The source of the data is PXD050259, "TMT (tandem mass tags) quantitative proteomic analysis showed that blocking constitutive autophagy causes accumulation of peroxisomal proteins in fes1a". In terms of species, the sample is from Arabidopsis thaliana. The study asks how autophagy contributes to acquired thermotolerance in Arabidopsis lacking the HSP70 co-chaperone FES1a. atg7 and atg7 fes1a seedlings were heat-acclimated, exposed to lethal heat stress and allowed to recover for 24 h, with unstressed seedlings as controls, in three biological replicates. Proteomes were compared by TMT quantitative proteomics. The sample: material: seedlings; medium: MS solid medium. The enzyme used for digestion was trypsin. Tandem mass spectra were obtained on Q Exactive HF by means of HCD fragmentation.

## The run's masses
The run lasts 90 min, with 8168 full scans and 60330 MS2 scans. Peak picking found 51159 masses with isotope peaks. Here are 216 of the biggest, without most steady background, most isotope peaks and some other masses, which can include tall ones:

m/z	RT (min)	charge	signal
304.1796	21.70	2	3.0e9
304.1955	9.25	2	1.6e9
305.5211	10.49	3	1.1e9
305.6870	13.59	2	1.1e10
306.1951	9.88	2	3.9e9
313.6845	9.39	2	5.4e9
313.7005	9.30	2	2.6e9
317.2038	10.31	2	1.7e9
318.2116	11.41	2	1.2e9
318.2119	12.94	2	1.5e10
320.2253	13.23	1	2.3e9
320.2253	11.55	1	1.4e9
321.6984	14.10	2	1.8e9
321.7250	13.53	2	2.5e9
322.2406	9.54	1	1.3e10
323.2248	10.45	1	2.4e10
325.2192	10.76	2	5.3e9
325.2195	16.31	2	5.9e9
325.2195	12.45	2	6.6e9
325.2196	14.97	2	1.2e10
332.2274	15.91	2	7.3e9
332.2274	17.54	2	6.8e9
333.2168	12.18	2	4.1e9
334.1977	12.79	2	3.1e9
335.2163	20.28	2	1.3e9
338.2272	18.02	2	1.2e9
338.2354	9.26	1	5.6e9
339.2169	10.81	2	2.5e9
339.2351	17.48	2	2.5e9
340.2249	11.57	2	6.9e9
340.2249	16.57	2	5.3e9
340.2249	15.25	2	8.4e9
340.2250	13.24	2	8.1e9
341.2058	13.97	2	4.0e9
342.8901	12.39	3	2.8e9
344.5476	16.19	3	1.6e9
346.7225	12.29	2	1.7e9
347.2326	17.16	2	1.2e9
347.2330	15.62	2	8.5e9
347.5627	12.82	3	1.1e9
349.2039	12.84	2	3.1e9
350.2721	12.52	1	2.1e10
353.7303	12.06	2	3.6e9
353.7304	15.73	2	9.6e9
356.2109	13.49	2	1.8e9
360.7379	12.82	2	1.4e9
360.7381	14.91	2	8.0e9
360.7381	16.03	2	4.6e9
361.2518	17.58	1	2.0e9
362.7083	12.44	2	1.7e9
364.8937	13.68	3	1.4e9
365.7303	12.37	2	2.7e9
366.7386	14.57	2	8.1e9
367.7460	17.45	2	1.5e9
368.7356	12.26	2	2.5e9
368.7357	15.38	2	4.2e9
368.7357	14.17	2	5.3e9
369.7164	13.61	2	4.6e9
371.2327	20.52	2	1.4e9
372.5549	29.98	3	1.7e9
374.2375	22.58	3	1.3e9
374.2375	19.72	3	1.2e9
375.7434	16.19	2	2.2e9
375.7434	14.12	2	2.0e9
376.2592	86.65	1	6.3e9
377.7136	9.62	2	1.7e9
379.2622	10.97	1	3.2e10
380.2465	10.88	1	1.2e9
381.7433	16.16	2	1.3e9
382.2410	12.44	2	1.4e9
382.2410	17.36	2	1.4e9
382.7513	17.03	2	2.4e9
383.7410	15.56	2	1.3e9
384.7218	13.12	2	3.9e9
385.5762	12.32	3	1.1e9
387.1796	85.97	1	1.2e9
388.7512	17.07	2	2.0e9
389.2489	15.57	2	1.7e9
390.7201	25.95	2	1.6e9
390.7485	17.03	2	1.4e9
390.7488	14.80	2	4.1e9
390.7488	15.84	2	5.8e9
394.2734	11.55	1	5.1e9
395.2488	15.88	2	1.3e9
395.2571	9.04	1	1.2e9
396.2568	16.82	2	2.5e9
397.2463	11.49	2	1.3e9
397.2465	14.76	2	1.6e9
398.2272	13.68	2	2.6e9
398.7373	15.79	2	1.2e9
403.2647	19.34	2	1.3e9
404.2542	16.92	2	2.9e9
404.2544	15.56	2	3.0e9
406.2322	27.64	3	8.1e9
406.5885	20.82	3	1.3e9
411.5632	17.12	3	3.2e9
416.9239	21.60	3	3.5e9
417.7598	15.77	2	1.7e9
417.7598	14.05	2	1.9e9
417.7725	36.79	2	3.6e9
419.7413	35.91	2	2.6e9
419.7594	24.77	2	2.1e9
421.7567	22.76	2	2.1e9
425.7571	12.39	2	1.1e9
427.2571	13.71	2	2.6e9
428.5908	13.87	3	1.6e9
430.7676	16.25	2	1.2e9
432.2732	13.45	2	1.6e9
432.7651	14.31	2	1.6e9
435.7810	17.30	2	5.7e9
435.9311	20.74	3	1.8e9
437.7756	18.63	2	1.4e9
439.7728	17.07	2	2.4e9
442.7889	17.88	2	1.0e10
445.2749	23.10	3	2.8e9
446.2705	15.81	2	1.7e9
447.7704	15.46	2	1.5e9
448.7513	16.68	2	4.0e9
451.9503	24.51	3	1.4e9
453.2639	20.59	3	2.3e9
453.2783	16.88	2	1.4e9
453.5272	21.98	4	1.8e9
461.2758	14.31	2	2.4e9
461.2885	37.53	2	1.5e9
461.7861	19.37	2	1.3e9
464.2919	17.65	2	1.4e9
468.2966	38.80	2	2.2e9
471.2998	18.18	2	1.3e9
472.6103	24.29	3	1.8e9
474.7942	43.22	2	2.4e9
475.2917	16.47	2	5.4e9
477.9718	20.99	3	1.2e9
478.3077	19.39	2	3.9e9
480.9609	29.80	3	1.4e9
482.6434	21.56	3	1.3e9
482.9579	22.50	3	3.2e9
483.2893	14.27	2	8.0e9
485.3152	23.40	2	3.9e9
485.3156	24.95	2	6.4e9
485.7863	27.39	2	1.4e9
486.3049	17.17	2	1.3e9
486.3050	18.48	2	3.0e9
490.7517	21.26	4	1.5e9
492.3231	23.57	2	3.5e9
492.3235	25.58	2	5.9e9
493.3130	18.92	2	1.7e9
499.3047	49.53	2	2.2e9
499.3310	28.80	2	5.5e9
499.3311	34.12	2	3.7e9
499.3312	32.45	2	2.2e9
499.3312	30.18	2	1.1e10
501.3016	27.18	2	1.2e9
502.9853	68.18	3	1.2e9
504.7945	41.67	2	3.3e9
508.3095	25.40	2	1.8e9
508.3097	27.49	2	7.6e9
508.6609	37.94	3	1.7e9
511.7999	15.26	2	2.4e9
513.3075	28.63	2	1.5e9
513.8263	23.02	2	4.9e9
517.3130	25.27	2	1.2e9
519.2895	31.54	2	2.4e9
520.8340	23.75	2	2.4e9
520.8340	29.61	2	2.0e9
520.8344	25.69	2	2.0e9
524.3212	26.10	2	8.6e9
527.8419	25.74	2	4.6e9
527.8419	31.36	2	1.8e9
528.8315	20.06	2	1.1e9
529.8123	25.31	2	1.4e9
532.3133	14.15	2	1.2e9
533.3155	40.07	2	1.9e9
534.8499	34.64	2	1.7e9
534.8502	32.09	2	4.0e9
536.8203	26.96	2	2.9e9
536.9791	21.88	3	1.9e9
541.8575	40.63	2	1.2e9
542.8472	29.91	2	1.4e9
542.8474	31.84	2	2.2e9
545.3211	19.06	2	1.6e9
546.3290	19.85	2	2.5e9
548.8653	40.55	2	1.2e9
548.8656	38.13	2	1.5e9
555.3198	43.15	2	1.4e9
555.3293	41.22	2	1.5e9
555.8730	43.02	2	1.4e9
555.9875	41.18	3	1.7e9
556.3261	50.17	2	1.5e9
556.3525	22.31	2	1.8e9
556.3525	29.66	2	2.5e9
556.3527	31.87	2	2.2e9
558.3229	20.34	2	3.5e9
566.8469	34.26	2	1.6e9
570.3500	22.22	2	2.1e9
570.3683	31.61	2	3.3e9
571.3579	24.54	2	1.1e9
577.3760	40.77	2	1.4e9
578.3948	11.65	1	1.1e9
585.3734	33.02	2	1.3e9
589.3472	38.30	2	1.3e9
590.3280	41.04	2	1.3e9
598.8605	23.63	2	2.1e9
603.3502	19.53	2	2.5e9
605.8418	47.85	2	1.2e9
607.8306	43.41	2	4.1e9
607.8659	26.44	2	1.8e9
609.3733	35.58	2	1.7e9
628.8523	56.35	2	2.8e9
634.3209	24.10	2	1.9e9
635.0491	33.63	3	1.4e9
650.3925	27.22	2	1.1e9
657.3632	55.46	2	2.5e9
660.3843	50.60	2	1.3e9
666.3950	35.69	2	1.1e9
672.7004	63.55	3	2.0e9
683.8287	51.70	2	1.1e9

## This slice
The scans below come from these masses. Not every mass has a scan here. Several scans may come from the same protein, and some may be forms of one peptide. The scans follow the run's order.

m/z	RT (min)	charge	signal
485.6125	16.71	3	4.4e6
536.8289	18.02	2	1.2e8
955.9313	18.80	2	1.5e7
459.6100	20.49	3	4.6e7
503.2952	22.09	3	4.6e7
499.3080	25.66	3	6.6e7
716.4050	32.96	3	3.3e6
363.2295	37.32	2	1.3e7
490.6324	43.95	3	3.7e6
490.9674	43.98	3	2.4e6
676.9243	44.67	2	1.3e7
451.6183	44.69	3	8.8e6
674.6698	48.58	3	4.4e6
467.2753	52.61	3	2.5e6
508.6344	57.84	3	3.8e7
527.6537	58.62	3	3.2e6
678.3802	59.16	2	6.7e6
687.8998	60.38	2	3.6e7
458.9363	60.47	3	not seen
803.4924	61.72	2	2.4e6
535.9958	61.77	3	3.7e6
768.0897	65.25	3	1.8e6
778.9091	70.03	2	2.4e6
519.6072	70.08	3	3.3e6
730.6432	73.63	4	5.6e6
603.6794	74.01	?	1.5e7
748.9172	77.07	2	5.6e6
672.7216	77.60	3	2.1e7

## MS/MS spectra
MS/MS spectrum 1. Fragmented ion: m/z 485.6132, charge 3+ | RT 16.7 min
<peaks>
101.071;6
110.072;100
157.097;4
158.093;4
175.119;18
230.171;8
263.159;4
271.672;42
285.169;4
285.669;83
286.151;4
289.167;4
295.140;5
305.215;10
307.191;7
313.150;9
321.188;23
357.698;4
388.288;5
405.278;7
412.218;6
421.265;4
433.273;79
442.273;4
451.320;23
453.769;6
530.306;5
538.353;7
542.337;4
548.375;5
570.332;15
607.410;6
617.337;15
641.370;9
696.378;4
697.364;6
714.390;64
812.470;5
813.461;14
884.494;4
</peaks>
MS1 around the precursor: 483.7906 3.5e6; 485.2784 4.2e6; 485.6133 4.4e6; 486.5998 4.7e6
Best match: [+304.2071]-QHAVPSQVQR selected as M+1
Chance of being right: 0.99
Source protein: Transmembrane protein (DL4130C, F4JLQ2)
Labelled peaks:
110.072 → imm. H
285.669 → b(2)(2+)
433.273 → b(1)
714.390 → y(6)
321.188 → b(3)(2+)
175.119 → y(1)
617.337 → y(5)
570.332 → b(2)
813.461 → y(7)
305.215 → whole tag
313.150 → int. PSQ
641.370 → b(3)
405.278 → a(1)
101.071 → imm. Q
697.364 → y(6)-17
412.218 → int. VPSQ
295.140 → int. PSQ-18
530.306 → y(4)
286.151 → y(2)-17
884.494 → y(8)
285.169 → y(2)-18
542.337 → a(2)
357.698 → y(6)(2+)
158.093 → y(1)-17
696.378 → y(6)-18

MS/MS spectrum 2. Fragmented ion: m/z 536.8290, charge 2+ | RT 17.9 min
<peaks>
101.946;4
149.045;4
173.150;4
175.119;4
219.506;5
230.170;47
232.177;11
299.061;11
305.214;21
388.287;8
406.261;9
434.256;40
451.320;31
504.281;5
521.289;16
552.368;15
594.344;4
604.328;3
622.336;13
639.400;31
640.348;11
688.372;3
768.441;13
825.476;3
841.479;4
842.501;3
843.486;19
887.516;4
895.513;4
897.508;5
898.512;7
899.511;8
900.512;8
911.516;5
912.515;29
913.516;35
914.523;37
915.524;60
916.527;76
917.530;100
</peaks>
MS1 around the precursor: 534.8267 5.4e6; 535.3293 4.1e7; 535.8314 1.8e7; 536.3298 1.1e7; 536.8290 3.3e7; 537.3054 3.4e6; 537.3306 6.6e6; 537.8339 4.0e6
Best match: unidentified

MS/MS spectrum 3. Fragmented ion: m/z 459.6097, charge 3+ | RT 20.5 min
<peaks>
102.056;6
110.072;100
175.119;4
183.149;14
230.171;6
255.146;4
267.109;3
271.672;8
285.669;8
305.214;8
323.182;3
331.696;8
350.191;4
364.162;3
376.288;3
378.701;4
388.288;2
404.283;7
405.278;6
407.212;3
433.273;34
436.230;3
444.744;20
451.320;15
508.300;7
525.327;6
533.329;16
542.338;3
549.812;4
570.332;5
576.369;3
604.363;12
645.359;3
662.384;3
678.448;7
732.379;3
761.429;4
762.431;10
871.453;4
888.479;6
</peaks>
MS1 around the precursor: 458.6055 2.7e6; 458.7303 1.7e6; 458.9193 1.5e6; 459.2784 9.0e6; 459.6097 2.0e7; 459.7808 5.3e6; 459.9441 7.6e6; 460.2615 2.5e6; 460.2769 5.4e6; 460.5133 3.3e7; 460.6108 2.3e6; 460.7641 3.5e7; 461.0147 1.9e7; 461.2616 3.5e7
Best match: [+304.2071]-QHEGGIK[+304.2071]
Chance of being right: 0.99
Source protein: Oleosin 5 (At3g01570, Q9SS98)
Labelled peaks:
110.072 → imm. H
433.273 → b(1)
451.320 → y(1)
305.214 → whole tag
285.669 → b(2)(2+)
678.448 → y(4)
405.278 → a(1)
102.056 → imm. E
570.332 → b(2)
350.191 → b(3)(2+)
378.701 → b(4)(2+)
407.212 → b(5)(2+)
267.109 → int. HE
542.338 → a(2)
Likely co-fragmented peptide: [+304.2071]-VEAHPIPEHPRPR/4 at m/z 460.51, with y(1) 175.119, y(4) 525.327, b(2) 533.329, b(3) 604.363, y(5) 662.384, y(7) 888.479

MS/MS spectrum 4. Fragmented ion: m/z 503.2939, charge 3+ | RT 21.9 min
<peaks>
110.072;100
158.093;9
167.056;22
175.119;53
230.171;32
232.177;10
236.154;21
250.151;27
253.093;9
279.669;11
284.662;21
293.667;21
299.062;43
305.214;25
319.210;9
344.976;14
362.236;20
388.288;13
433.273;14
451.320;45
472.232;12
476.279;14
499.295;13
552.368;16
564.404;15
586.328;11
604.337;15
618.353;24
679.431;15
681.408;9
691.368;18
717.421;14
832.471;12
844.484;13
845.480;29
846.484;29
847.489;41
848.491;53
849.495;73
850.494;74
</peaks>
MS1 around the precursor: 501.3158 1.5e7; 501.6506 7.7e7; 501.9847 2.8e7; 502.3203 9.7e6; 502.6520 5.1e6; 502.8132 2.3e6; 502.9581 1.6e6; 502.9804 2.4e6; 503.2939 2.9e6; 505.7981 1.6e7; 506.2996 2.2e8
Best match: [+304.2071]-GHSLQETK[+304.2071]
Chance of being right: 0.99
Source protein: Transmembrane protein (DL4130C, F4JLQ2)
Labelled peaks:
110.072 → imm. H
451.320 → y(1)
250.151 → b(2)(2+)
305.214 → whole tag
284.662 → b(3)-18(2+)
293.667 → b(3)(2+)
362.236 → b(1)
552.368 → y(2)
499.295 → b(2)
586.328 → b(3)
681.408 → y(3)

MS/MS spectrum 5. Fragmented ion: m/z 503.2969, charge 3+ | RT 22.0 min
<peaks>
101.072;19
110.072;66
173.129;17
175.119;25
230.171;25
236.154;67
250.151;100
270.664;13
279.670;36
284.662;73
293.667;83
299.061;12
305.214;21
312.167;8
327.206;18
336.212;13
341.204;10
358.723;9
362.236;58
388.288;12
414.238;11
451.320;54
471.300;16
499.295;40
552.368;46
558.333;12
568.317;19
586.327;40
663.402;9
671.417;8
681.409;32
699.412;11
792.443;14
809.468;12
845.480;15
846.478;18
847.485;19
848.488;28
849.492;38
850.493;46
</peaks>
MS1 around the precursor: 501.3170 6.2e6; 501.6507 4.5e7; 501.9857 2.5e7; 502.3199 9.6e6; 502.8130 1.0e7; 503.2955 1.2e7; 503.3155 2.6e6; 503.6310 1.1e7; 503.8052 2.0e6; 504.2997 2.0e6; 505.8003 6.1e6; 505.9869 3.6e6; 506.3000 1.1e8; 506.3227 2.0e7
The same precursor as scan 4 and at about the same time. Shared peaks include scan 4's b(1), b(2), b(2)(2+), b(3), b(3)(2+), y(1), y(2) and y(3).
Best match: [+304.2071]-GHSLQETK[+304.2071]
Chance of being right: 0.99
Source protein: Transmembrane protein (DL4130C, F4JLQ2)
Labelled peaks:
250.151 → b(2)(2+)
293.667 → b(3)(2+)
284.662 → b(3)-18(2+)
110.072 → imm. H
362.236 → b(1)
451.320 → y(1)
552.368 → y(2)
586.327 → b(3)
499.295 → b(2)
681.409 → y(3)
305.214 → whole tag
568.317 → b(3)-18
101.072 → imm. Q
471.300 → a(2)
792.443 → y(4)-17
558.333 → a(3)
809.468 → y(4)
699.412 → b(4)
414.238 → b(5)(2+)
663.402 → y(3)-18
671.417 → a(4)

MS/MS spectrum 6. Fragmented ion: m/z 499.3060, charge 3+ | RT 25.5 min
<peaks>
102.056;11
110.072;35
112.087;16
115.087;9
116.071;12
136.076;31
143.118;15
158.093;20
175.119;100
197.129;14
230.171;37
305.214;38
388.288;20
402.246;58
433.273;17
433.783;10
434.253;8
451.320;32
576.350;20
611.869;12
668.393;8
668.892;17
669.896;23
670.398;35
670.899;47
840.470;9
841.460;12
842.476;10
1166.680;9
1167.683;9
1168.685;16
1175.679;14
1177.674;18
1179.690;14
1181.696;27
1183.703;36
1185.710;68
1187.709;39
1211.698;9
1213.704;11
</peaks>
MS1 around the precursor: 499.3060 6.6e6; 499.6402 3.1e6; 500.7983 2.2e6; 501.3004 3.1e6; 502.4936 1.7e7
Best match: [+304.2071]-EK[+304.2071]VEGAVR
Chance of being right: 0.99
Source protein: UDP-glycosyltransferase 73B1 (UGT73B1, Q8VZE9)
Labelled peaks:
175.119 → y(1)
402.246 → y(4)
305.214 → whole tag
576.350 → b(5)(2+)
158.093 → y(1)-17
112.087 → imm. R-17
611.869 → b(6)(2+)
102.056 → imm. E
433.783 → b(2)(2+)
434.253 → b(1)

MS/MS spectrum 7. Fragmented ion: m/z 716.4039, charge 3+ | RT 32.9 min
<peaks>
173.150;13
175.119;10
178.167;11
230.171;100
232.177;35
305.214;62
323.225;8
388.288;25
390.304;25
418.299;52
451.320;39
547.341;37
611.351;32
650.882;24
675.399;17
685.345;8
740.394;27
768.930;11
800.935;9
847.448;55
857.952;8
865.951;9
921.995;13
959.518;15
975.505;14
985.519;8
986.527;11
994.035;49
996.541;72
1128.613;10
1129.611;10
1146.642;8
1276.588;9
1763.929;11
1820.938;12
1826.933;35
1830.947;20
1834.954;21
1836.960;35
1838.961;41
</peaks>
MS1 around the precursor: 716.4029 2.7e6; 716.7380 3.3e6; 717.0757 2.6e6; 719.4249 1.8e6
Best match: [+304.2071]-LEQGDQK[+304.2071]EC[+57.0215]K[+304.2071]
Chance of being right: 0.99
Source protein: 26S proteasome non-ATPase regulatory subunit 13 homolog B (RPN9B, Q8GYA6) (or a close relative)
Labelled peaks:
305.214 → whole tag
847.448 → b(5)
418.299 → b(1)
451.320 → y(1)
547.341 → b(2)
611.351 → y(2)
740.394 → y(3)
390.304 → a(1)
650.882 → y(5)(2+)
675.399 → b(3)
975.505 → b(6)
768.930 → b(8)(2+)
800.935 → y(8)(2+)

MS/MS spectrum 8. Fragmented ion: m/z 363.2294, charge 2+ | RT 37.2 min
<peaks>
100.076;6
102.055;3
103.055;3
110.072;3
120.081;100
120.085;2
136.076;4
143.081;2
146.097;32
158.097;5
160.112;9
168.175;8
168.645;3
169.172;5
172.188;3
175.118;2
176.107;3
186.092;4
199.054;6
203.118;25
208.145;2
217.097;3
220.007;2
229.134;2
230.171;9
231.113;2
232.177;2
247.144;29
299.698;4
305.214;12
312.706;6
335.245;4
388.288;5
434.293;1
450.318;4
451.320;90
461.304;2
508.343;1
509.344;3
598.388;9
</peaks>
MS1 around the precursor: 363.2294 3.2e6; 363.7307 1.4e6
Best match: unknown

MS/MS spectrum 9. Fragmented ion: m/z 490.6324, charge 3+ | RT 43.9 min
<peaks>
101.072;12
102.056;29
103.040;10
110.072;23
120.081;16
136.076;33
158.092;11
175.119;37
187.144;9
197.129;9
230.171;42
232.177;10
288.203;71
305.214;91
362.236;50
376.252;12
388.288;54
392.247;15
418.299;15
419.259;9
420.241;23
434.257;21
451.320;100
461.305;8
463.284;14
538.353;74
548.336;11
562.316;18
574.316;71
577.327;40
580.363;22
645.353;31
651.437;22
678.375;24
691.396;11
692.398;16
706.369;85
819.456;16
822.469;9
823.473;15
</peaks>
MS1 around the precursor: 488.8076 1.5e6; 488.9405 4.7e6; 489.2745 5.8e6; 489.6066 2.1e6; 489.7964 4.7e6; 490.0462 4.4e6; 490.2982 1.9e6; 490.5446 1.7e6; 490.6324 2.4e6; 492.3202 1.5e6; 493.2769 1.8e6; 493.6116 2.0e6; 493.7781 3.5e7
Best match: [+304.2071]-GTNEIISK[+304.2071]
Chance of being right: 0.98
Source protein: Exocyst complex component EXO84B (EXO84B, Q9LTB0)
Labelled peaks:
451.320 → y(1)
305.214 → whole tag
706.369 → b(4)
538.353 → y(2)
362.236 → b(1)
577.327 → b(3)
102.056 → imm. E
678.375 → a(4)
651.437 → y(3)
819.456 → b(5)
463.284 → b(2)

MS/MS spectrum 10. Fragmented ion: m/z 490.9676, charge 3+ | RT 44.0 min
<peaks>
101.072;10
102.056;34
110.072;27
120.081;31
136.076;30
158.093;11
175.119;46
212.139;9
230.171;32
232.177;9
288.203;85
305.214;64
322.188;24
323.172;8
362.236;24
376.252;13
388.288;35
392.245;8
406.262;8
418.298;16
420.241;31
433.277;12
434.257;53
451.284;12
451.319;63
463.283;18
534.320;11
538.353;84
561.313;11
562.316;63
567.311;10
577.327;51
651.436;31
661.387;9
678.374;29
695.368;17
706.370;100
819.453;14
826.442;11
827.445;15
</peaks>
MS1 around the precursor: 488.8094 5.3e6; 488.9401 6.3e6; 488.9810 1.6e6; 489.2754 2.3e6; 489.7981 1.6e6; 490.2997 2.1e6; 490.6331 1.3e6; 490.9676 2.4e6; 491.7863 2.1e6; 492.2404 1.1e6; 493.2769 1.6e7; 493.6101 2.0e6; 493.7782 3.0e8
Best match: [+304.2071]-GTNEIISK[+304.2071] selected as M+1
Chance of being right: 0.99
Source protein: Exocyst complex component EXO84B (EXO84B, Q9LTB0)
Labelled peaks:
706.370 → b(4)
538.353 → y(2)
305.214 → whole tag
451.319 → y(1)
577.327 → b(3)
102.056 → imm. E
651.436 → y(3)
678.374 → a(4)
362.236 → b(1)
463.283 → b(2)
819.453 → b(5)

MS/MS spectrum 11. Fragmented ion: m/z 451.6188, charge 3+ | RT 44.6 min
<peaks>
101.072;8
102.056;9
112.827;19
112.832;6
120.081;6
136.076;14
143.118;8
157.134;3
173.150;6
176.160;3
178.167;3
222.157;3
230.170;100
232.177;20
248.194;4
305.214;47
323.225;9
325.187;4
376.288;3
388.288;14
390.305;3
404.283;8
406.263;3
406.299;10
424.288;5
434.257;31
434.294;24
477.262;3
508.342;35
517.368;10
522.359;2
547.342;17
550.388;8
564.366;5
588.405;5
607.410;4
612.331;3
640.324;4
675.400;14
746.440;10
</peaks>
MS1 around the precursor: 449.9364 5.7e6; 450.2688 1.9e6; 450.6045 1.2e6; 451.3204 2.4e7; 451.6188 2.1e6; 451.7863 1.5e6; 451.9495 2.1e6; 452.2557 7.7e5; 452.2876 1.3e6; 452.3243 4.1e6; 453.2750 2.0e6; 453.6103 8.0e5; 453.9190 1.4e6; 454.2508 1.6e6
Best match: [+304.2071]-ELQAVGK[+304.2071]
Chance of being right: 0.98
Source protein: Aspartate--tRNA ligase 2, cytoplasmic (IBI1, Q9M084)
Labelled peaks:
305.214 → whole tag
508.342 → y(2)
434.257 → b(1)
434.294 → y(1)-17
547.342 → b(2)
675.400 → b(3)
746.440 → b(4)
102.056 → imm. E
101.072 → imm. Q
607.410 → y(3)
406.263 → a(1)

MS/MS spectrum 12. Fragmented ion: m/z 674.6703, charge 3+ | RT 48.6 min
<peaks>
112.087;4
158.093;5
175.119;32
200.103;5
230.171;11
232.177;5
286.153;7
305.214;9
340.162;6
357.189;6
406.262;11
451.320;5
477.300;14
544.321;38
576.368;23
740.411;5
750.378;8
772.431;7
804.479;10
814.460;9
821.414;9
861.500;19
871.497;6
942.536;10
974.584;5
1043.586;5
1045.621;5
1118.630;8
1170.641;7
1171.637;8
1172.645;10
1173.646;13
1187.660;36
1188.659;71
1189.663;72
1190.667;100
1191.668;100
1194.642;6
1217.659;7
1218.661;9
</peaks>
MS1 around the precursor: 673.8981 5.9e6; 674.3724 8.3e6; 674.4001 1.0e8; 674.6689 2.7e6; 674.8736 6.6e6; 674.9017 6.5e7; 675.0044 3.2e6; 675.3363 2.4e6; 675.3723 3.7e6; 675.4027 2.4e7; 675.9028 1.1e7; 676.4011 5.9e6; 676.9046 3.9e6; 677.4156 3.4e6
Best match: [+304.2071]-VC[+57.0215]GEAPC[+57.0215]GFSDSK[+304.2071]
Chance of being right: 0.90
Source protein: Metal tolerance protein 1 (MTP1, Q9ZT63)
Labelled peaks:
821.414 → b(5)
305.214 → whole tag
750.378 → b(4)
740.411 → y(4)
451.320 → y(1)

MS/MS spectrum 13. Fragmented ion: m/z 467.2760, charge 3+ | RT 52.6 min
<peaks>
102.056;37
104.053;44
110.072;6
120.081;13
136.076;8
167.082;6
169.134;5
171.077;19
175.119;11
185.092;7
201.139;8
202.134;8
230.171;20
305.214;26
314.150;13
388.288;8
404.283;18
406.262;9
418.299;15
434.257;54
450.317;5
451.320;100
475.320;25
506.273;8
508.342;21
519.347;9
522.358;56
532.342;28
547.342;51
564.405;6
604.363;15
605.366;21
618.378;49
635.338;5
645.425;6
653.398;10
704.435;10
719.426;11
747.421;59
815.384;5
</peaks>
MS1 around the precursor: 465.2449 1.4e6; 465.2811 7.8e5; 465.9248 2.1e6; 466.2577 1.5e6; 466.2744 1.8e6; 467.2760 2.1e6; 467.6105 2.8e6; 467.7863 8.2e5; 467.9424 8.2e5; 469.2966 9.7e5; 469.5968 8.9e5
Best match: [+304.2071]-ELAEMAK[+304.2071]
Chance of being right: 0.99
Source protein: UDP-glycosyltransferase 73B1 (UGT73B1, Q8VZE9)
Labelled peaks:
451.320 → y(1)
747.421 → b(4)
522.358 → y(2)
434.257 → b(1)
547.342 → b(2)
618.378 → b(3)
104.053 → imm. M
102.056 → imm. E
305.214 → whole tag
719.426 → a(4)
653.398 → y(3)
406.262 → a(1)
519.347 → a(2)

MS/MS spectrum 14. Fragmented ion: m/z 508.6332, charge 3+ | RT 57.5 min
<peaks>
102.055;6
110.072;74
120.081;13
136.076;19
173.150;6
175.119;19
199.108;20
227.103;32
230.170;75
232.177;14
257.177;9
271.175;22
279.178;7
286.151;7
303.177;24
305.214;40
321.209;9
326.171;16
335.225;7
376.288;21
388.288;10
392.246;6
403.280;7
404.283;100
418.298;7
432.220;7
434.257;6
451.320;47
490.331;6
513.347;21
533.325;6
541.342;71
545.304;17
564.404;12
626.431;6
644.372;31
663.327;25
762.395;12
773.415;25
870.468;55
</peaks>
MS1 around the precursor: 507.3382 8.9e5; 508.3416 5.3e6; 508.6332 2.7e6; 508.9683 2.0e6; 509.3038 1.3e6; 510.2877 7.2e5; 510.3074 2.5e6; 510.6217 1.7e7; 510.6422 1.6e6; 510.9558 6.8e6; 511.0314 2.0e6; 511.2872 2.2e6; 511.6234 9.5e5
Best match: [+304.2071]-VHIPEVLEQR
Chance of being right: 0.99
Source protein: Aspartate--tRNA ligase 2, cytoplasmic (IBI1, Q9M084)
Labelled peaks:
404.283 → b(1)
110.072 → imm. H
541.342 → b(2)
870.468 → y(7)
305.214 → whole tag
227.103 → int. PE
644.372 → y(5)
773.415 → y(6)
303.177 → y(2)
271.175 → b(2)(2+)
513.347 → a(2)
376.288 → a(1)
199.108 → int. PE-28
175.119 → y(1)
545.304 → y(4)
326.171 → int. PEV
432.220 → y(3)
286.151 → y(2)-17
626.431 → a(3)
102.055 → imm. E

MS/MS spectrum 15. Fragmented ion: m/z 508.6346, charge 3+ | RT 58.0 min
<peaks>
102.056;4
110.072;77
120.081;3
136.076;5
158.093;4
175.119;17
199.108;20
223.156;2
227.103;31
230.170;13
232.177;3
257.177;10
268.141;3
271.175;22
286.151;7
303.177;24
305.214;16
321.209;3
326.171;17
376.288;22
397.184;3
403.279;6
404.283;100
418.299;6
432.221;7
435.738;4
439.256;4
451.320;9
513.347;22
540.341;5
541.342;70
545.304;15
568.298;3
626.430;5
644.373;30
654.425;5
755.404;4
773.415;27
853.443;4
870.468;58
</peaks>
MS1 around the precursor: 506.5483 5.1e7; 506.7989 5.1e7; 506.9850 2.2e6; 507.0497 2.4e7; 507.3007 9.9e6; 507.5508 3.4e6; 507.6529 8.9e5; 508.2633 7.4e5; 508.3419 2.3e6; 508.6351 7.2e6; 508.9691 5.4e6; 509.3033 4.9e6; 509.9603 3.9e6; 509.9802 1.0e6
The same precursor as scan 14. Recurring here: scan 14's b(2)(2+), y(1), y(2), y(3), y(4), y(5), y(6) and y(7).
Best match: [+304.2071]-VHIPEVLEQR
Chance of being right: 0.99
Source protein: Aspartate--tRNA ligase 2, cytoplasmic (IBI1, Q9M084)
Labelled peaks:
404.283 → b(1)
110.072 → imm. H
541.342 → b(2)
870.468 → y(7)
227.103 → int. PE
644.373 → y(5)
773.415 → y(6)
303.177 → y(2)
376.288 → a(1)
271.175 → b(2)(2+)
513.347 → a(2)
199.108 → int. PE-28
326.171 → int. PEV
175.119 → y(1)
305.214 → whole tag
545.304 → y(4)
286.151 → y(2)-17
432.221 → y(3)
626.430 → a(3)
654.425 → b(3)
755.404 → y(6)-18
158.093 → y(1)-17
439.256 → int. IPEV
435.738 → y(7)(2+)
102.056 → imm. E
853.443 → y(7)-17
568.298 → int. PEVLE

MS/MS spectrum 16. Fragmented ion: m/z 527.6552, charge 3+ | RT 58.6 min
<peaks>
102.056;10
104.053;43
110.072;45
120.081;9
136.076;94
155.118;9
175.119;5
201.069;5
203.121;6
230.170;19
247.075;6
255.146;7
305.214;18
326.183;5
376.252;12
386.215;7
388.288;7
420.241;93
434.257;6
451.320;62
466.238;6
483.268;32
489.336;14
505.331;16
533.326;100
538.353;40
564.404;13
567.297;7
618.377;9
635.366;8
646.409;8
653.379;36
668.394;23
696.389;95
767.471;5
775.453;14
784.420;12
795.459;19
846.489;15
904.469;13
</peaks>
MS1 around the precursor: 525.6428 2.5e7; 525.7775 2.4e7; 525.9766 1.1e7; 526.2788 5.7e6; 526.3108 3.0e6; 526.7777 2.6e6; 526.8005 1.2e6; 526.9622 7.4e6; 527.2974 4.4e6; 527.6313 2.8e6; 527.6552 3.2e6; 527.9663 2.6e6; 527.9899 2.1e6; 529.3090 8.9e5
Best match: [+304.2071]-AIENGDLLK[+304.2071]
Chance of being right: 0.90
Source protein: Mitochondrial glycoprotein family protein (At2g41600, A0A1P8AZU6)
Labelled peaks:
451.320 → y(1)
305.214 → whole tag
489.336 → b(2)
904.469 → b(6)
564.404 → y(2)
376.252 → b(1)
102.056 → imm. E
618.377 → b(3)
Likely co-fragmented peptide: [+304.2071]-DLLEAHIPPGGR/3 at m/z 526.97, with y(1) 175.119, y(4) 386.215, y(5) 483.268, b(2) 533.326, b(3) 646.409, b(4) 775.453, b(5) 846.489

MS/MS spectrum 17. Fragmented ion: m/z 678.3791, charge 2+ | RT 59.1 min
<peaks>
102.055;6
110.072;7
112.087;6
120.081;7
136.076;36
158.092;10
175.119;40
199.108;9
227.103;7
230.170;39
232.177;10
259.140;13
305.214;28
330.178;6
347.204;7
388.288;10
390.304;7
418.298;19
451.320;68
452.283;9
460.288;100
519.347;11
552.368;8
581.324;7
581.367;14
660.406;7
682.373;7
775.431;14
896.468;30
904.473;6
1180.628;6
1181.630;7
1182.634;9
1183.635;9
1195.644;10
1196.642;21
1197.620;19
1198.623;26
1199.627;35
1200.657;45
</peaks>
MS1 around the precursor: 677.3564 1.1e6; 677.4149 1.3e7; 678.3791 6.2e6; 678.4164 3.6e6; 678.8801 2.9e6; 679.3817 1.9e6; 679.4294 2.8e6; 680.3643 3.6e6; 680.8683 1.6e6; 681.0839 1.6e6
Best match: [+304.2071]-FETVDLATR
Chance of being right: 0.99
Source protein: Transmembrane protein (DL4130C, F4JLQ2)
Labelled peaks:
460.288 → y(4)
175.119 → y(1)
896.468 → b(5)
305.214 → whole tag
775.431 → y(7)
259.140 → y(2)-17
158.092 → y(1)-17
1183.635 → b(8) 2nd isotope
452.283 → b(1)
1182.634 → b(8) isotope
347.204 → y(3)
1181.630 → b(8)
581.324 → b(2)
120.081 → imm. F
682.373 → b(3)
112.087 → imm. R-17
904.473 → y(8)
330.178 → y(3)-17
102.055 → imm. E

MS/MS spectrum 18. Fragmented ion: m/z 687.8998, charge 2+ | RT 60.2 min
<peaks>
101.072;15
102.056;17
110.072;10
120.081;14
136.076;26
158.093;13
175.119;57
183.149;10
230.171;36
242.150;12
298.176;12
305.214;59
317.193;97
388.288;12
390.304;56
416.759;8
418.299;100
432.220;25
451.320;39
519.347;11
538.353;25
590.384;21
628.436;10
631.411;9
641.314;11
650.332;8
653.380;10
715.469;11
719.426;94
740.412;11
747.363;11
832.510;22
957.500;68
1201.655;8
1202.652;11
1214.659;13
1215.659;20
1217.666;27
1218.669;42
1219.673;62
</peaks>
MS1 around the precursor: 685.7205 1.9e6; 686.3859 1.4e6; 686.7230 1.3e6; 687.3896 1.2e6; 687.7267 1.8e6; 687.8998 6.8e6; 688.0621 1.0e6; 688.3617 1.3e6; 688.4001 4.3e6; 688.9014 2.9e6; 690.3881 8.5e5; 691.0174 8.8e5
Best match: [+304.2071]-LPLSVEDAAR
Chance of being right: 0.99
Source protein: Aspartate--tRNA ligase 2, cytoplasmic (IBI1, Q9M084)
Labelled peaks:
418.299 → b(1)
317.193 → y(3)
957.500 → y(9)
305.214 → whole tag
175.119 → y(1)
390.304 → a(1)
432.220 → y(4)
102.056 → imm. E
158.093 → y(1)-17
298.176 → int. PLS
715.469 → b(4)
641.314 → int. PLSVED
747.363 → y(7)
628.436 → b(3)

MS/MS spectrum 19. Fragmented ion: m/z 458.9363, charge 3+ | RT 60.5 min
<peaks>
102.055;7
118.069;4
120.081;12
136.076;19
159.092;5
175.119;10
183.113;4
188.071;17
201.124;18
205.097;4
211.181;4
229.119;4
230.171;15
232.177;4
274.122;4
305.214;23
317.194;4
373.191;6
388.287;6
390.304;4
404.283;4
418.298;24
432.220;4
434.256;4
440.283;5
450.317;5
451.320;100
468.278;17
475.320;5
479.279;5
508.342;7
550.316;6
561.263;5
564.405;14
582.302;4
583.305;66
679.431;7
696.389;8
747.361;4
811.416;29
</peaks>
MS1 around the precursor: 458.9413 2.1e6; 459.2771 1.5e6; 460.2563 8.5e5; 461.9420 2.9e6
The same neutral mass as scan 18, in a different charge state and at about the same time. Recurring here: scan 18's b(1), y(1), y(3), y(4) and y(7).
Best match: [+304.2071]-LPLSVEDAAR
Chance of being right: 0.90
Source protein: Aspartate--tRNA ligase 2, cytoplasmic (IBI1, Q9M084)
Labelled peaks:
418.298 → b(1)
305.214 → whole tag
175.119 → y(1)
102.055 → imm. E
561.263 → y(5)
317.194 → y(3)
390.304 → a(1)
747.361 → y(7)
432.220 → y(4)

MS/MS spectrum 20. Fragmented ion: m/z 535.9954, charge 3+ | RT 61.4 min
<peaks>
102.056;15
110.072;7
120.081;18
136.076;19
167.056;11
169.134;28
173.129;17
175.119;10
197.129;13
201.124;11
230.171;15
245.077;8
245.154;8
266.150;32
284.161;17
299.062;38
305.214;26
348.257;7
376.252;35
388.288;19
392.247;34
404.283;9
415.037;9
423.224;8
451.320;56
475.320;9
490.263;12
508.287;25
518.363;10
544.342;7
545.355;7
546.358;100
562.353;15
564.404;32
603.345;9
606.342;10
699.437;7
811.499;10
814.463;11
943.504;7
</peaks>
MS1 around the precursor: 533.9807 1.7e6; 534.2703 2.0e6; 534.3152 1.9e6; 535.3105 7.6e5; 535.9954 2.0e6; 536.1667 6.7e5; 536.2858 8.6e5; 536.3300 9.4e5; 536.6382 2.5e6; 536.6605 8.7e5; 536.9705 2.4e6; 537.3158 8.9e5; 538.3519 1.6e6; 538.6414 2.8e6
Best match: [+304.2071]-SPPIDEVIK[+304.2071]
Chance of being right: 0.99
Source protein: Importin subunit alpha-4 (IMPA4, O80480)
Labelled peaks:
451.320 → y(1)
392.247 → b(1)
564.404 → y(2)
305.214 → whole tag
102.056 → imm. E
814.463 → b(5)
699.437 → b(4)
943.504 → b(6)

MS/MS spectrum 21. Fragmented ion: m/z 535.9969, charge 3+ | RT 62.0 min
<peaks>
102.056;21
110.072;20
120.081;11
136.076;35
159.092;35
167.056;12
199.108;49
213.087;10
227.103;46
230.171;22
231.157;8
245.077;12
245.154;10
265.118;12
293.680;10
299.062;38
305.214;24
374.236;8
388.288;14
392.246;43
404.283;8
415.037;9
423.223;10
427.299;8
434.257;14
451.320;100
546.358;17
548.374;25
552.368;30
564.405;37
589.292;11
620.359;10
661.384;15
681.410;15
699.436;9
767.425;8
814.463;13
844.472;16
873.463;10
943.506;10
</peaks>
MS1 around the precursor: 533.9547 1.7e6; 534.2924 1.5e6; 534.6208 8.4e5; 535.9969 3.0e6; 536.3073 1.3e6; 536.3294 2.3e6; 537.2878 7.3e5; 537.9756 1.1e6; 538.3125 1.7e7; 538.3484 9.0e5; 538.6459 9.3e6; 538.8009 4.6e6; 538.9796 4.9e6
The same precursor as scan 20. Shared peaks include that scan's b(1), b(4), b(5), b(6), y(1) and y(2).
Best match: [+304.2071]-SPPIDEVIK[+304.2071]
Chance of being right: 0.99
Source protein: Importin subunit alpha-4 (IMPA4, O80480)
Labelled peaks:
451.320 → y(1)
392.246 → b(1)
564.405 → y(2)
305.214 → whole tag
102.056 → imm. E
814.463 → b(5)
423.223 → int. PPID
943.506 → b(6)
699.436 → b(4)

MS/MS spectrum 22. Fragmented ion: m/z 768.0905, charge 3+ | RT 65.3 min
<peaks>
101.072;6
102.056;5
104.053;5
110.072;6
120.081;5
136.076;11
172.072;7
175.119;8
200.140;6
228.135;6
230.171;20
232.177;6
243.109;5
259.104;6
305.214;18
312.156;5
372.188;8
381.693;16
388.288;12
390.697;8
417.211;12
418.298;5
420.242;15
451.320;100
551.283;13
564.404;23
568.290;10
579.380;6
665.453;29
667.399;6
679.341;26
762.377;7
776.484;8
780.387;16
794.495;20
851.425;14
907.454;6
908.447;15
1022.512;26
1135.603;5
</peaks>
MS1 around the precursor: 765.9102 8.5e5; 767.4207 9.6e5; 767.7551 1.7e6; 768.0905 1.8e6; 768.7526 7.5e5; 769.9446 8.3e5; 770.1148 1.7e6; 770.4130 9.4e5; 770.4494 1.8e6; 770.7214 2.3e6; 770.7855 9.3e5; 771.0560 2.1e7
Best match: [+304.2071]-DMQTAGNISGNLETIK[+304.2071] selected as M+2
Chance of being right: 0.98
Source protein: Calmodulin-binding transcription activator 5 (CAMTA5, O23463)
Labelled peaks:
451.320 → y(1)
665.453 → y(3)
679.341 → b(3)
564.404 → y(2)
794.495 → y(4)
305.214 → whole tag
780.387 → b(4)
420.242 → b(1)
908.447 → b(6)
851.425 → b(5)
551.283 → b(2)
372.188 → int. GNIS
776.484 → y(4)-18
172.072 → int. GN
762.377 → b(4)-18
200.140 → int. NI-28
228.135 → int. NI
101.072 → imm. Q
259.104 → int. SGN
243.109 → int. AGN
104.053 → imm. M
102.056 → imm. E

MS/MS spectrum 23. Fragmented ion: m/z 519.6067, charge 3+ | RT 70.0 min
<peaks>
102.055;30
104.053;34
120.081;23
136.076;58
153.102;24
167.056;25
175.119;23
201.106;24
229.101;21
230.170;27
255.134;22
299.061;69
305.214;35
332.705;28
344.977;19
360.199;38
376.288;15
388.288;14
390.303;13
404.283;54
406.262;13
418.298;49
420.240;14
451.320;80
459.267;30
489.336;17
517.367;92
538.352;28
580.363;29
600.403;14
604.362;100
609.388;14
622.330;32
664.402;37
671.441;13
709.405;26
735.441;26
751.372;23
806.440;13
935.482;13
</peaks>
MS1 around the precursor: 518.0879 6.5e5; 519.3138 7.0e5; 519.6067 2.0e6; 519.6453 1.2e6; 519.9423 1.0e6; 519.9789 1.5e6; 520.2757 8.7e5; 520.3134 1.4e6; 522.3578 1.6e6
Best match: [+304.2071]-LADMAEYVGQR
Chance of being right: 0.99
Source protein: Oleosin 5 (At3g01570, Q9SS98)
Labelled peaks:
604.362 → b(3)
136.076 → imm. Y
418.298 → b(1)
360.199 → y(3)
305.214 → whole tag
104.053 → imm. M
622.330 → y(5)
459.267 → y(4)
102.055 → imm. E
751.372 → y(6)
175.119 → y(1)
489.336 → b(2)
806.440 → b(5)
390.303 → a(1)
935.482 → b(6)

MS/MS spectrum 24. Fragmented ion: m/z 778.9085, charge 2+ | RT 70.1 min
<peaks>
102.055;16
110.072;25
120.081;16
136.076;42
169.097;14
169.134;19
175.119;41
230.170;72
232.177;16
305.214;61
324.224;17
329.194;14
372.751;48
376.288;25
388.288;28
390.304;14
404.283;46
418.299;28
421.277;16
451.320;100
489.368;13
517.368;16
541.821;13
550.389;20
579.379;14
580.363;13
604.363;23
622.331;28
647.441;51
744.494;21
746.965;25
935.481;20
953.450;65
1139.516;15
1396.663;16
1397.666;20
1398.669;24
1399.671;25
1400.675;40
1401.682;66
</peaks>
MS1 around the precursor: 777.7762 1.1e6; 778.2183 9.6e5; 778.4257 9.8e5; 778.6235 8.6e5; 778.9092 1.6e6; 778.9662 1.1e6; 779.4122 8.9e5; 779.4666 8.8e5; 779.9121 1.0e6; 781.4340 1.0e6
Same neutral mass as scan 23, in a different charge state and at about the same time. Recurring here: scan 23's b(1), b(3), b(6), y(1) and y(5).
Best match: [+304.2071]-LADMAEYVGQR
Chance of being right: 0.90
Source protein: Oleosin 5 (At3g01570, Q9SS98)
Labelled peaks:
953.450 → y(8)
305.214 → whole tag
136.076 → imm. Y
175.119 → y(1)
418.299 → b(1)
622.331 → y(5)
604.363 → b(3)
935.481 → b(6)
102.055 → imm. E
1139.516 → y(10)
390.304 → a(1)

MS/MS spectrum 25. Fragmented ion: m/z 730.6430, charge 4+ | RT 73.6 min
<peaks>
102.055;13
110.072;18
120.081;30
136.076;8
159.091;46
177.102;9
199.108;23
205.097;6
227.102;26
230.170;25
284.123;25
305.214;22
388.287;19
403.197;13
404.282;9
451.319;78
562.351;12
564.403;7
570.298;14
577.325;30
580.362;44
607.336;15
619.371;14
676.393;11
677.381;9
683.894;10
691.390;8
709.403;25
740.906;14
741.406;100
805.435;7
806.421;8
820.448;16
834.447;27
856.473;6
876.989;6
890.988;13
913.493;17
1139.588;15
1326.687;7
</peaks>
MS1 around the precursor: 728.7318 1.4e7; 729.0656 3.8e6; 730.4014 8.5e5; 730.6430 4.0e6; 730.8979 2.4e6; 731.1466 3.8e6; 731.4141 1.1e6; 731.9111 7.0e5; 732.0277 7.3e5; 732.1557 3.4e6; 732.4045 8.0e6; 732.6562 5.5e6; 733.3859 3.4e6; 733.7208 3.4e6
Best match: [+304.2071]-GSQVEK[+304.2071]EDWLPEGFEEK[+304.2071]
Chance of being right: 0.99
Source protein: UDP-glycosyltransferase 73B1 (UGT73B1, Q8VZE9)
Labelled peaks:
741.406 → b(8)(2+)
451.319 → y(1)
159.091 → imm. W
580.362 → y(2)
120.081 → imm. F
577.325 → b(3)
834.447 → b(9)(2+)
227.102 → int. PE
709.403 → y(3)
284.123 → int. PEG
199.108 → int. PE-28
305.214 → whole tag
913.493 → y(5)
1139.588 → y(7)
619.371 → b(6)(2+)
570.298 → y(7)(2+)
890.988 → b(10)(2+)
102.055 → imm. E
562.351 → y(2)-18
676.393 → b(4)
683.894 → b(7)(2+)
677.381 → int. K[+304.2071]ED
177.102 → int. GF-28
806.421 → int. EK[+304.2071]ED
691.390 → y(3)-18
805.435 → b(5)
856.473 → y(4)
205.097 → int. GF

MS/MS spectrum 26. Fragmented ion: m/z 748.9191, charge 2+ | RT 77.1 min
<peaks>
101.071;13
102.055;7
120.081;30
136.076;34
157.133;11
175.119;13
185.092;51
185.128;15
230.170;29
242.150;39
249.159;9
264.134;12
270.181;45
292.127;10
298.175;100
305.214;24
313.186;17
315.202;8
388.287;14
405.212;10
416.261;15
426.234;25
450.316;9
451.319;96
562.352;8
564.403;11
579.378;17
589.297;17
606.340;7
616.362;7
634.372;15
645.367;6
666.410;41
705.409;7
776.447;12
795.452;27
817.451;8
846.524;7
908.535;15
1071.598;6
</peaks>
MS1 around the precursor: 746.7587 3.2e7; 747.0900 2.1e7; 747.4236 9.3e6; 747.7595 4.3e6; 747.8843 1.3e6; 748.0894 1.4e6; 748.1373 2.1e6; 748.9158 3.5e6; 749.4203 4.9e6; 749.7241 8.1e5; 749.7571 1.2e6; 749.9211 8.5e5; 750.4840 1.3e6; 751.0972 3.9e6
Best match: [+42.0106]-AALQYLESQK[+304.2071]
Chance of being right: 0.99
Source protein: 26S proteasome non-ATPase regulatory subunit 13 homolog B (RPN9B, Q8GYA6)
Labelled peaks:
298.175 → b(3)
451.319 → y(1)
185.092 → b(2)
270.181 → a(3)
666.410 → y(3)
242.150 → int. LQ
136.076 → imm. Y
795.452 → y(4)
426.234 → b(4)
305.214 → whole tag
579.378 → y(2)
589.297 → b(5)
313.186 → int. ALQ
185.128 → int. AL
908.535 → y(5)
101.071 → imm. Q
264.134 → int. QY-28
157.133 → int. AL-28
292.127 → int. QY
405.212 → int. LQY
562.352 → y(2)-17
102.055 → imm. E
1071.598 → y(6)
Likely co-fragmented peptide: [+304.2071]-AETVAYEDFVTAGSIAAAR/3 at m/z 749.39, with y(1) 175.119, b(3) 606.340, y(7) 645.367, b(4) 705.409, b(5) 776.447, y(9) 817.451

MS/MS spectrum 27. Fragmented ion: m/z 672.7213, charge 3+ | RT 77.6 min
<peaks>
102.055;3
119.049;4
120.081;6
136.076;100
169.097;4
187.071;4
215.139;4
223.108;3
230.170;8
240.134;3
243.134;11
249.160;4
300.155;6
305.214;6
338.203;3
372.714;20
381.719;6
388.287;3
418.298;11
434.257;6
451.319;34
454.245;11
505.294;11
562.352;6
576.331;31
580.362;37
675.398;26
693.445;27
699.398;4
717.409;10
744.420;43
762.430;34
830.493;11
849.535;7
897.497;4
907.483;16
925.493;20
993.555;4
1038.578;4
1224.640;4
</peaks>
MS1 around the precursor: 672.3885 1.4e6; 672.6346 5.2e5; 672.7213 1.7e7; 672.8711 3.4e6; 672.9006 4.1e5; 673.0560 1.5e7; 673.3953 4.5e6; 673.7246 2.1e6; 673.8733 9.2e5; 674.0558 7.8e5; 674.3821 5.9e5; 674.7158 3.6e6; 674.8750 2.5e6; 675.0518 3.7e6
Best match: [+304.2071]-EAAVSYLEGVIEK[+304.2071]
Chance of being right: 0.99
Source protein: 26S proteasome non-ATPase regulatory subunit 13 homolog B (RPN9B, Q8GYA6)
Labelled peaks:
136.076 → imm. Y
744.420 → b(5)-18
580.362 → y(2)
762.430 → b(5)
451.319 → y(1)
576.331 → b(3)
693.445 → y(3)
675.398 → b(4)
925.493 → b(6)
907.483 → b(6)-18
505.294 → b(2)
243.134 → int. LE
849.535 → y(5)
434.257 → b(1)
305.214 → whole tag
300.155 → int. LEG
562.352 → y(2)-18
215.139 → int. LE-28
187.071 → int. EG
1038.578 → b(7)
897.497 → a(6)
1224.640 → b(9)
102.055 → imm. E

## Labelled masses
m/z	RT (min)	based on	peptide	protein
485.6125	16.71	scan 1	[+304.2071]-QHAVPSQVQR selected as M+1	Transmembrane protein (F4JLQ2)
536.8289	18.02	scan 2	unknown	-
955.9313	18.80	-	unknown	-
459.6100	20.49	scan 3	[+304.2071]-QHEGGIK[+304.2071]	At3g01570
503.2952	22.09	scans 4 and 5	[+304.2071]-GHSLQETK[+304.2071]	Transmembrane protein (F4JLQ2)
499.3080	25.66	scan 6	[+304.2071]-EK[+304.2071]VEGAVR	UGT73B1
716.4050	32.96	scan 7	[+304.2071]-LEQGDQK[+304.2071]EC[+57.0215]K[+304.2071]	RPN9B (or a close relative)
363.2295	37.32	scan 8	unknown	-
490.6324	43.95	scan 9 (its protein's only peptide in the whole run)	[+304.2071]-GTNEIISK[+304.2071]	EXO84B (rests on one peptide)
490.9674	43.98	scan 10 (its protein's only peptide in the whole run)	[+304.2071]-GTNEIISK[+304.2071] selected as M+1	EXO84B (rests on one peptide)
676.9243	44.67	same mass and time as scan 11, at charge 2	[+304.2071]-ELQAVGK[+304.2071]	IBI1
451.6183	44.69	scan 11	[+304.2071]-ELQAVGK[+304.2071]	IBI1
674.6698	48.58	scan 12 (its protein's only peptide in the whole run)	[+304.2071]-VC[+57.0215]GEAPC[+57.0215]GFSDSK[+304.2071]	MTP1 (rests on one peptide)
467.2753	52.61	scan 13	[+304.2071]-ELAEMAK[+304.2071]	UGT73B1
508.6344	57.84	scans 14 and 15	[+304.2071]-VHIPEVLEQR	IBI1
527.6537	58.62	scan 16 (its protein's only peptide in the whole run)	[+304.2071]-AIENGDLLK[+304.2071]	Mitochondrial glycoprotein family protein (A0A1P8AZU6) (rests on one peptide)
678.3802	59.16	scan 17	[+304.2071]-FETVDLATR	Transmembrane protein (F4JLQ2)
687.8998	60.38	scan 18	[+304.2071]-LPLSVEDAAR	IBI1
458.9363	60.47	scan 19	[+304.2071]-LPLSVEDAAR	IBI1
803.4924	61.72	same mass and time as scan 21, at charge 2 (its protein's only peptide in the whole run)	[+304.2071]-SPPIDEVIK[+304.2071]	IMPA4 (rests on one peptide)
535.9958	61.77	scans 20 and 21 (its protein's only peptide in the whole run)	[+304.2071]-SPPIDEVIK[+304.2071]	IMPA4 (rests on one peptide)
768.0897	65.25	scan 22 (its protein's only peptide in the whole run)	[+304.2071]-DMQTAGNISGNLETIK[+304.2071] selected as M+2	CAMTA5 (rests on one peptide)
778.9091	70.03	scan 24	[+304.2071]-LADMAEYVGQR	At3g01570
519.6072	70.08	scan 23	[+304.2071]-LADMAEYVGQR	At3g01570
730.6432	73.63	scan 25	[+304.2071]-GSQVEK[+304.2071]EDWLPEGFEEK[+304.2071]	UGT73B1
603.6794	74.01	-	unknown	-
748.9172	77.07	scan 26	[+42.0106]-AALQYLESQK[+304.2071]	RPN9B
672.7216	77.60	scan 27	[+304.2071]-EAAVSYLEGVIEK[+304.2071]	RPN9B

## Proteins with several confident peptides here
- Scans 1, 4, 5 and 17: 3 peptides of Transmembrane protein (DL4130C, F4JLQ2). These scans cover residues 347-355, 424-431 and 581-590 of its 820 residues.
- Scans 3, 23 and 24: 2 peptides of Oleosin 5 (At3g01570, Q9SS98). These scans cover residues 18-24 and 132-142 of its 183 residues.
- Scans 6, 13 and 25: 3 peptides of UDP-glycosyltransferase 73B1 (UGT73B1, Q8VZE9). These scans cover residues 328-344, 431-438 and 452-458 of its 488 residues.
- Scans 7, 26 and 27: 3 peptides of 26S proteasome non-ATPase regulatory subunit 13 homolog B (RPN9B, Q8GYA6). These scans cover residues 2-11, 90-102 and 127-136 of its 386 residues. 1 of the peptides could also come from a close relative.
- Scans 11, 14, 15, 18 and 19: 3 peptides of Aspartate--tRNA ligase 2, cytoplasmic (IBI1, Q9M084). These scans cover residues 204-213, 381-387 and 489-498 of its 558 residues.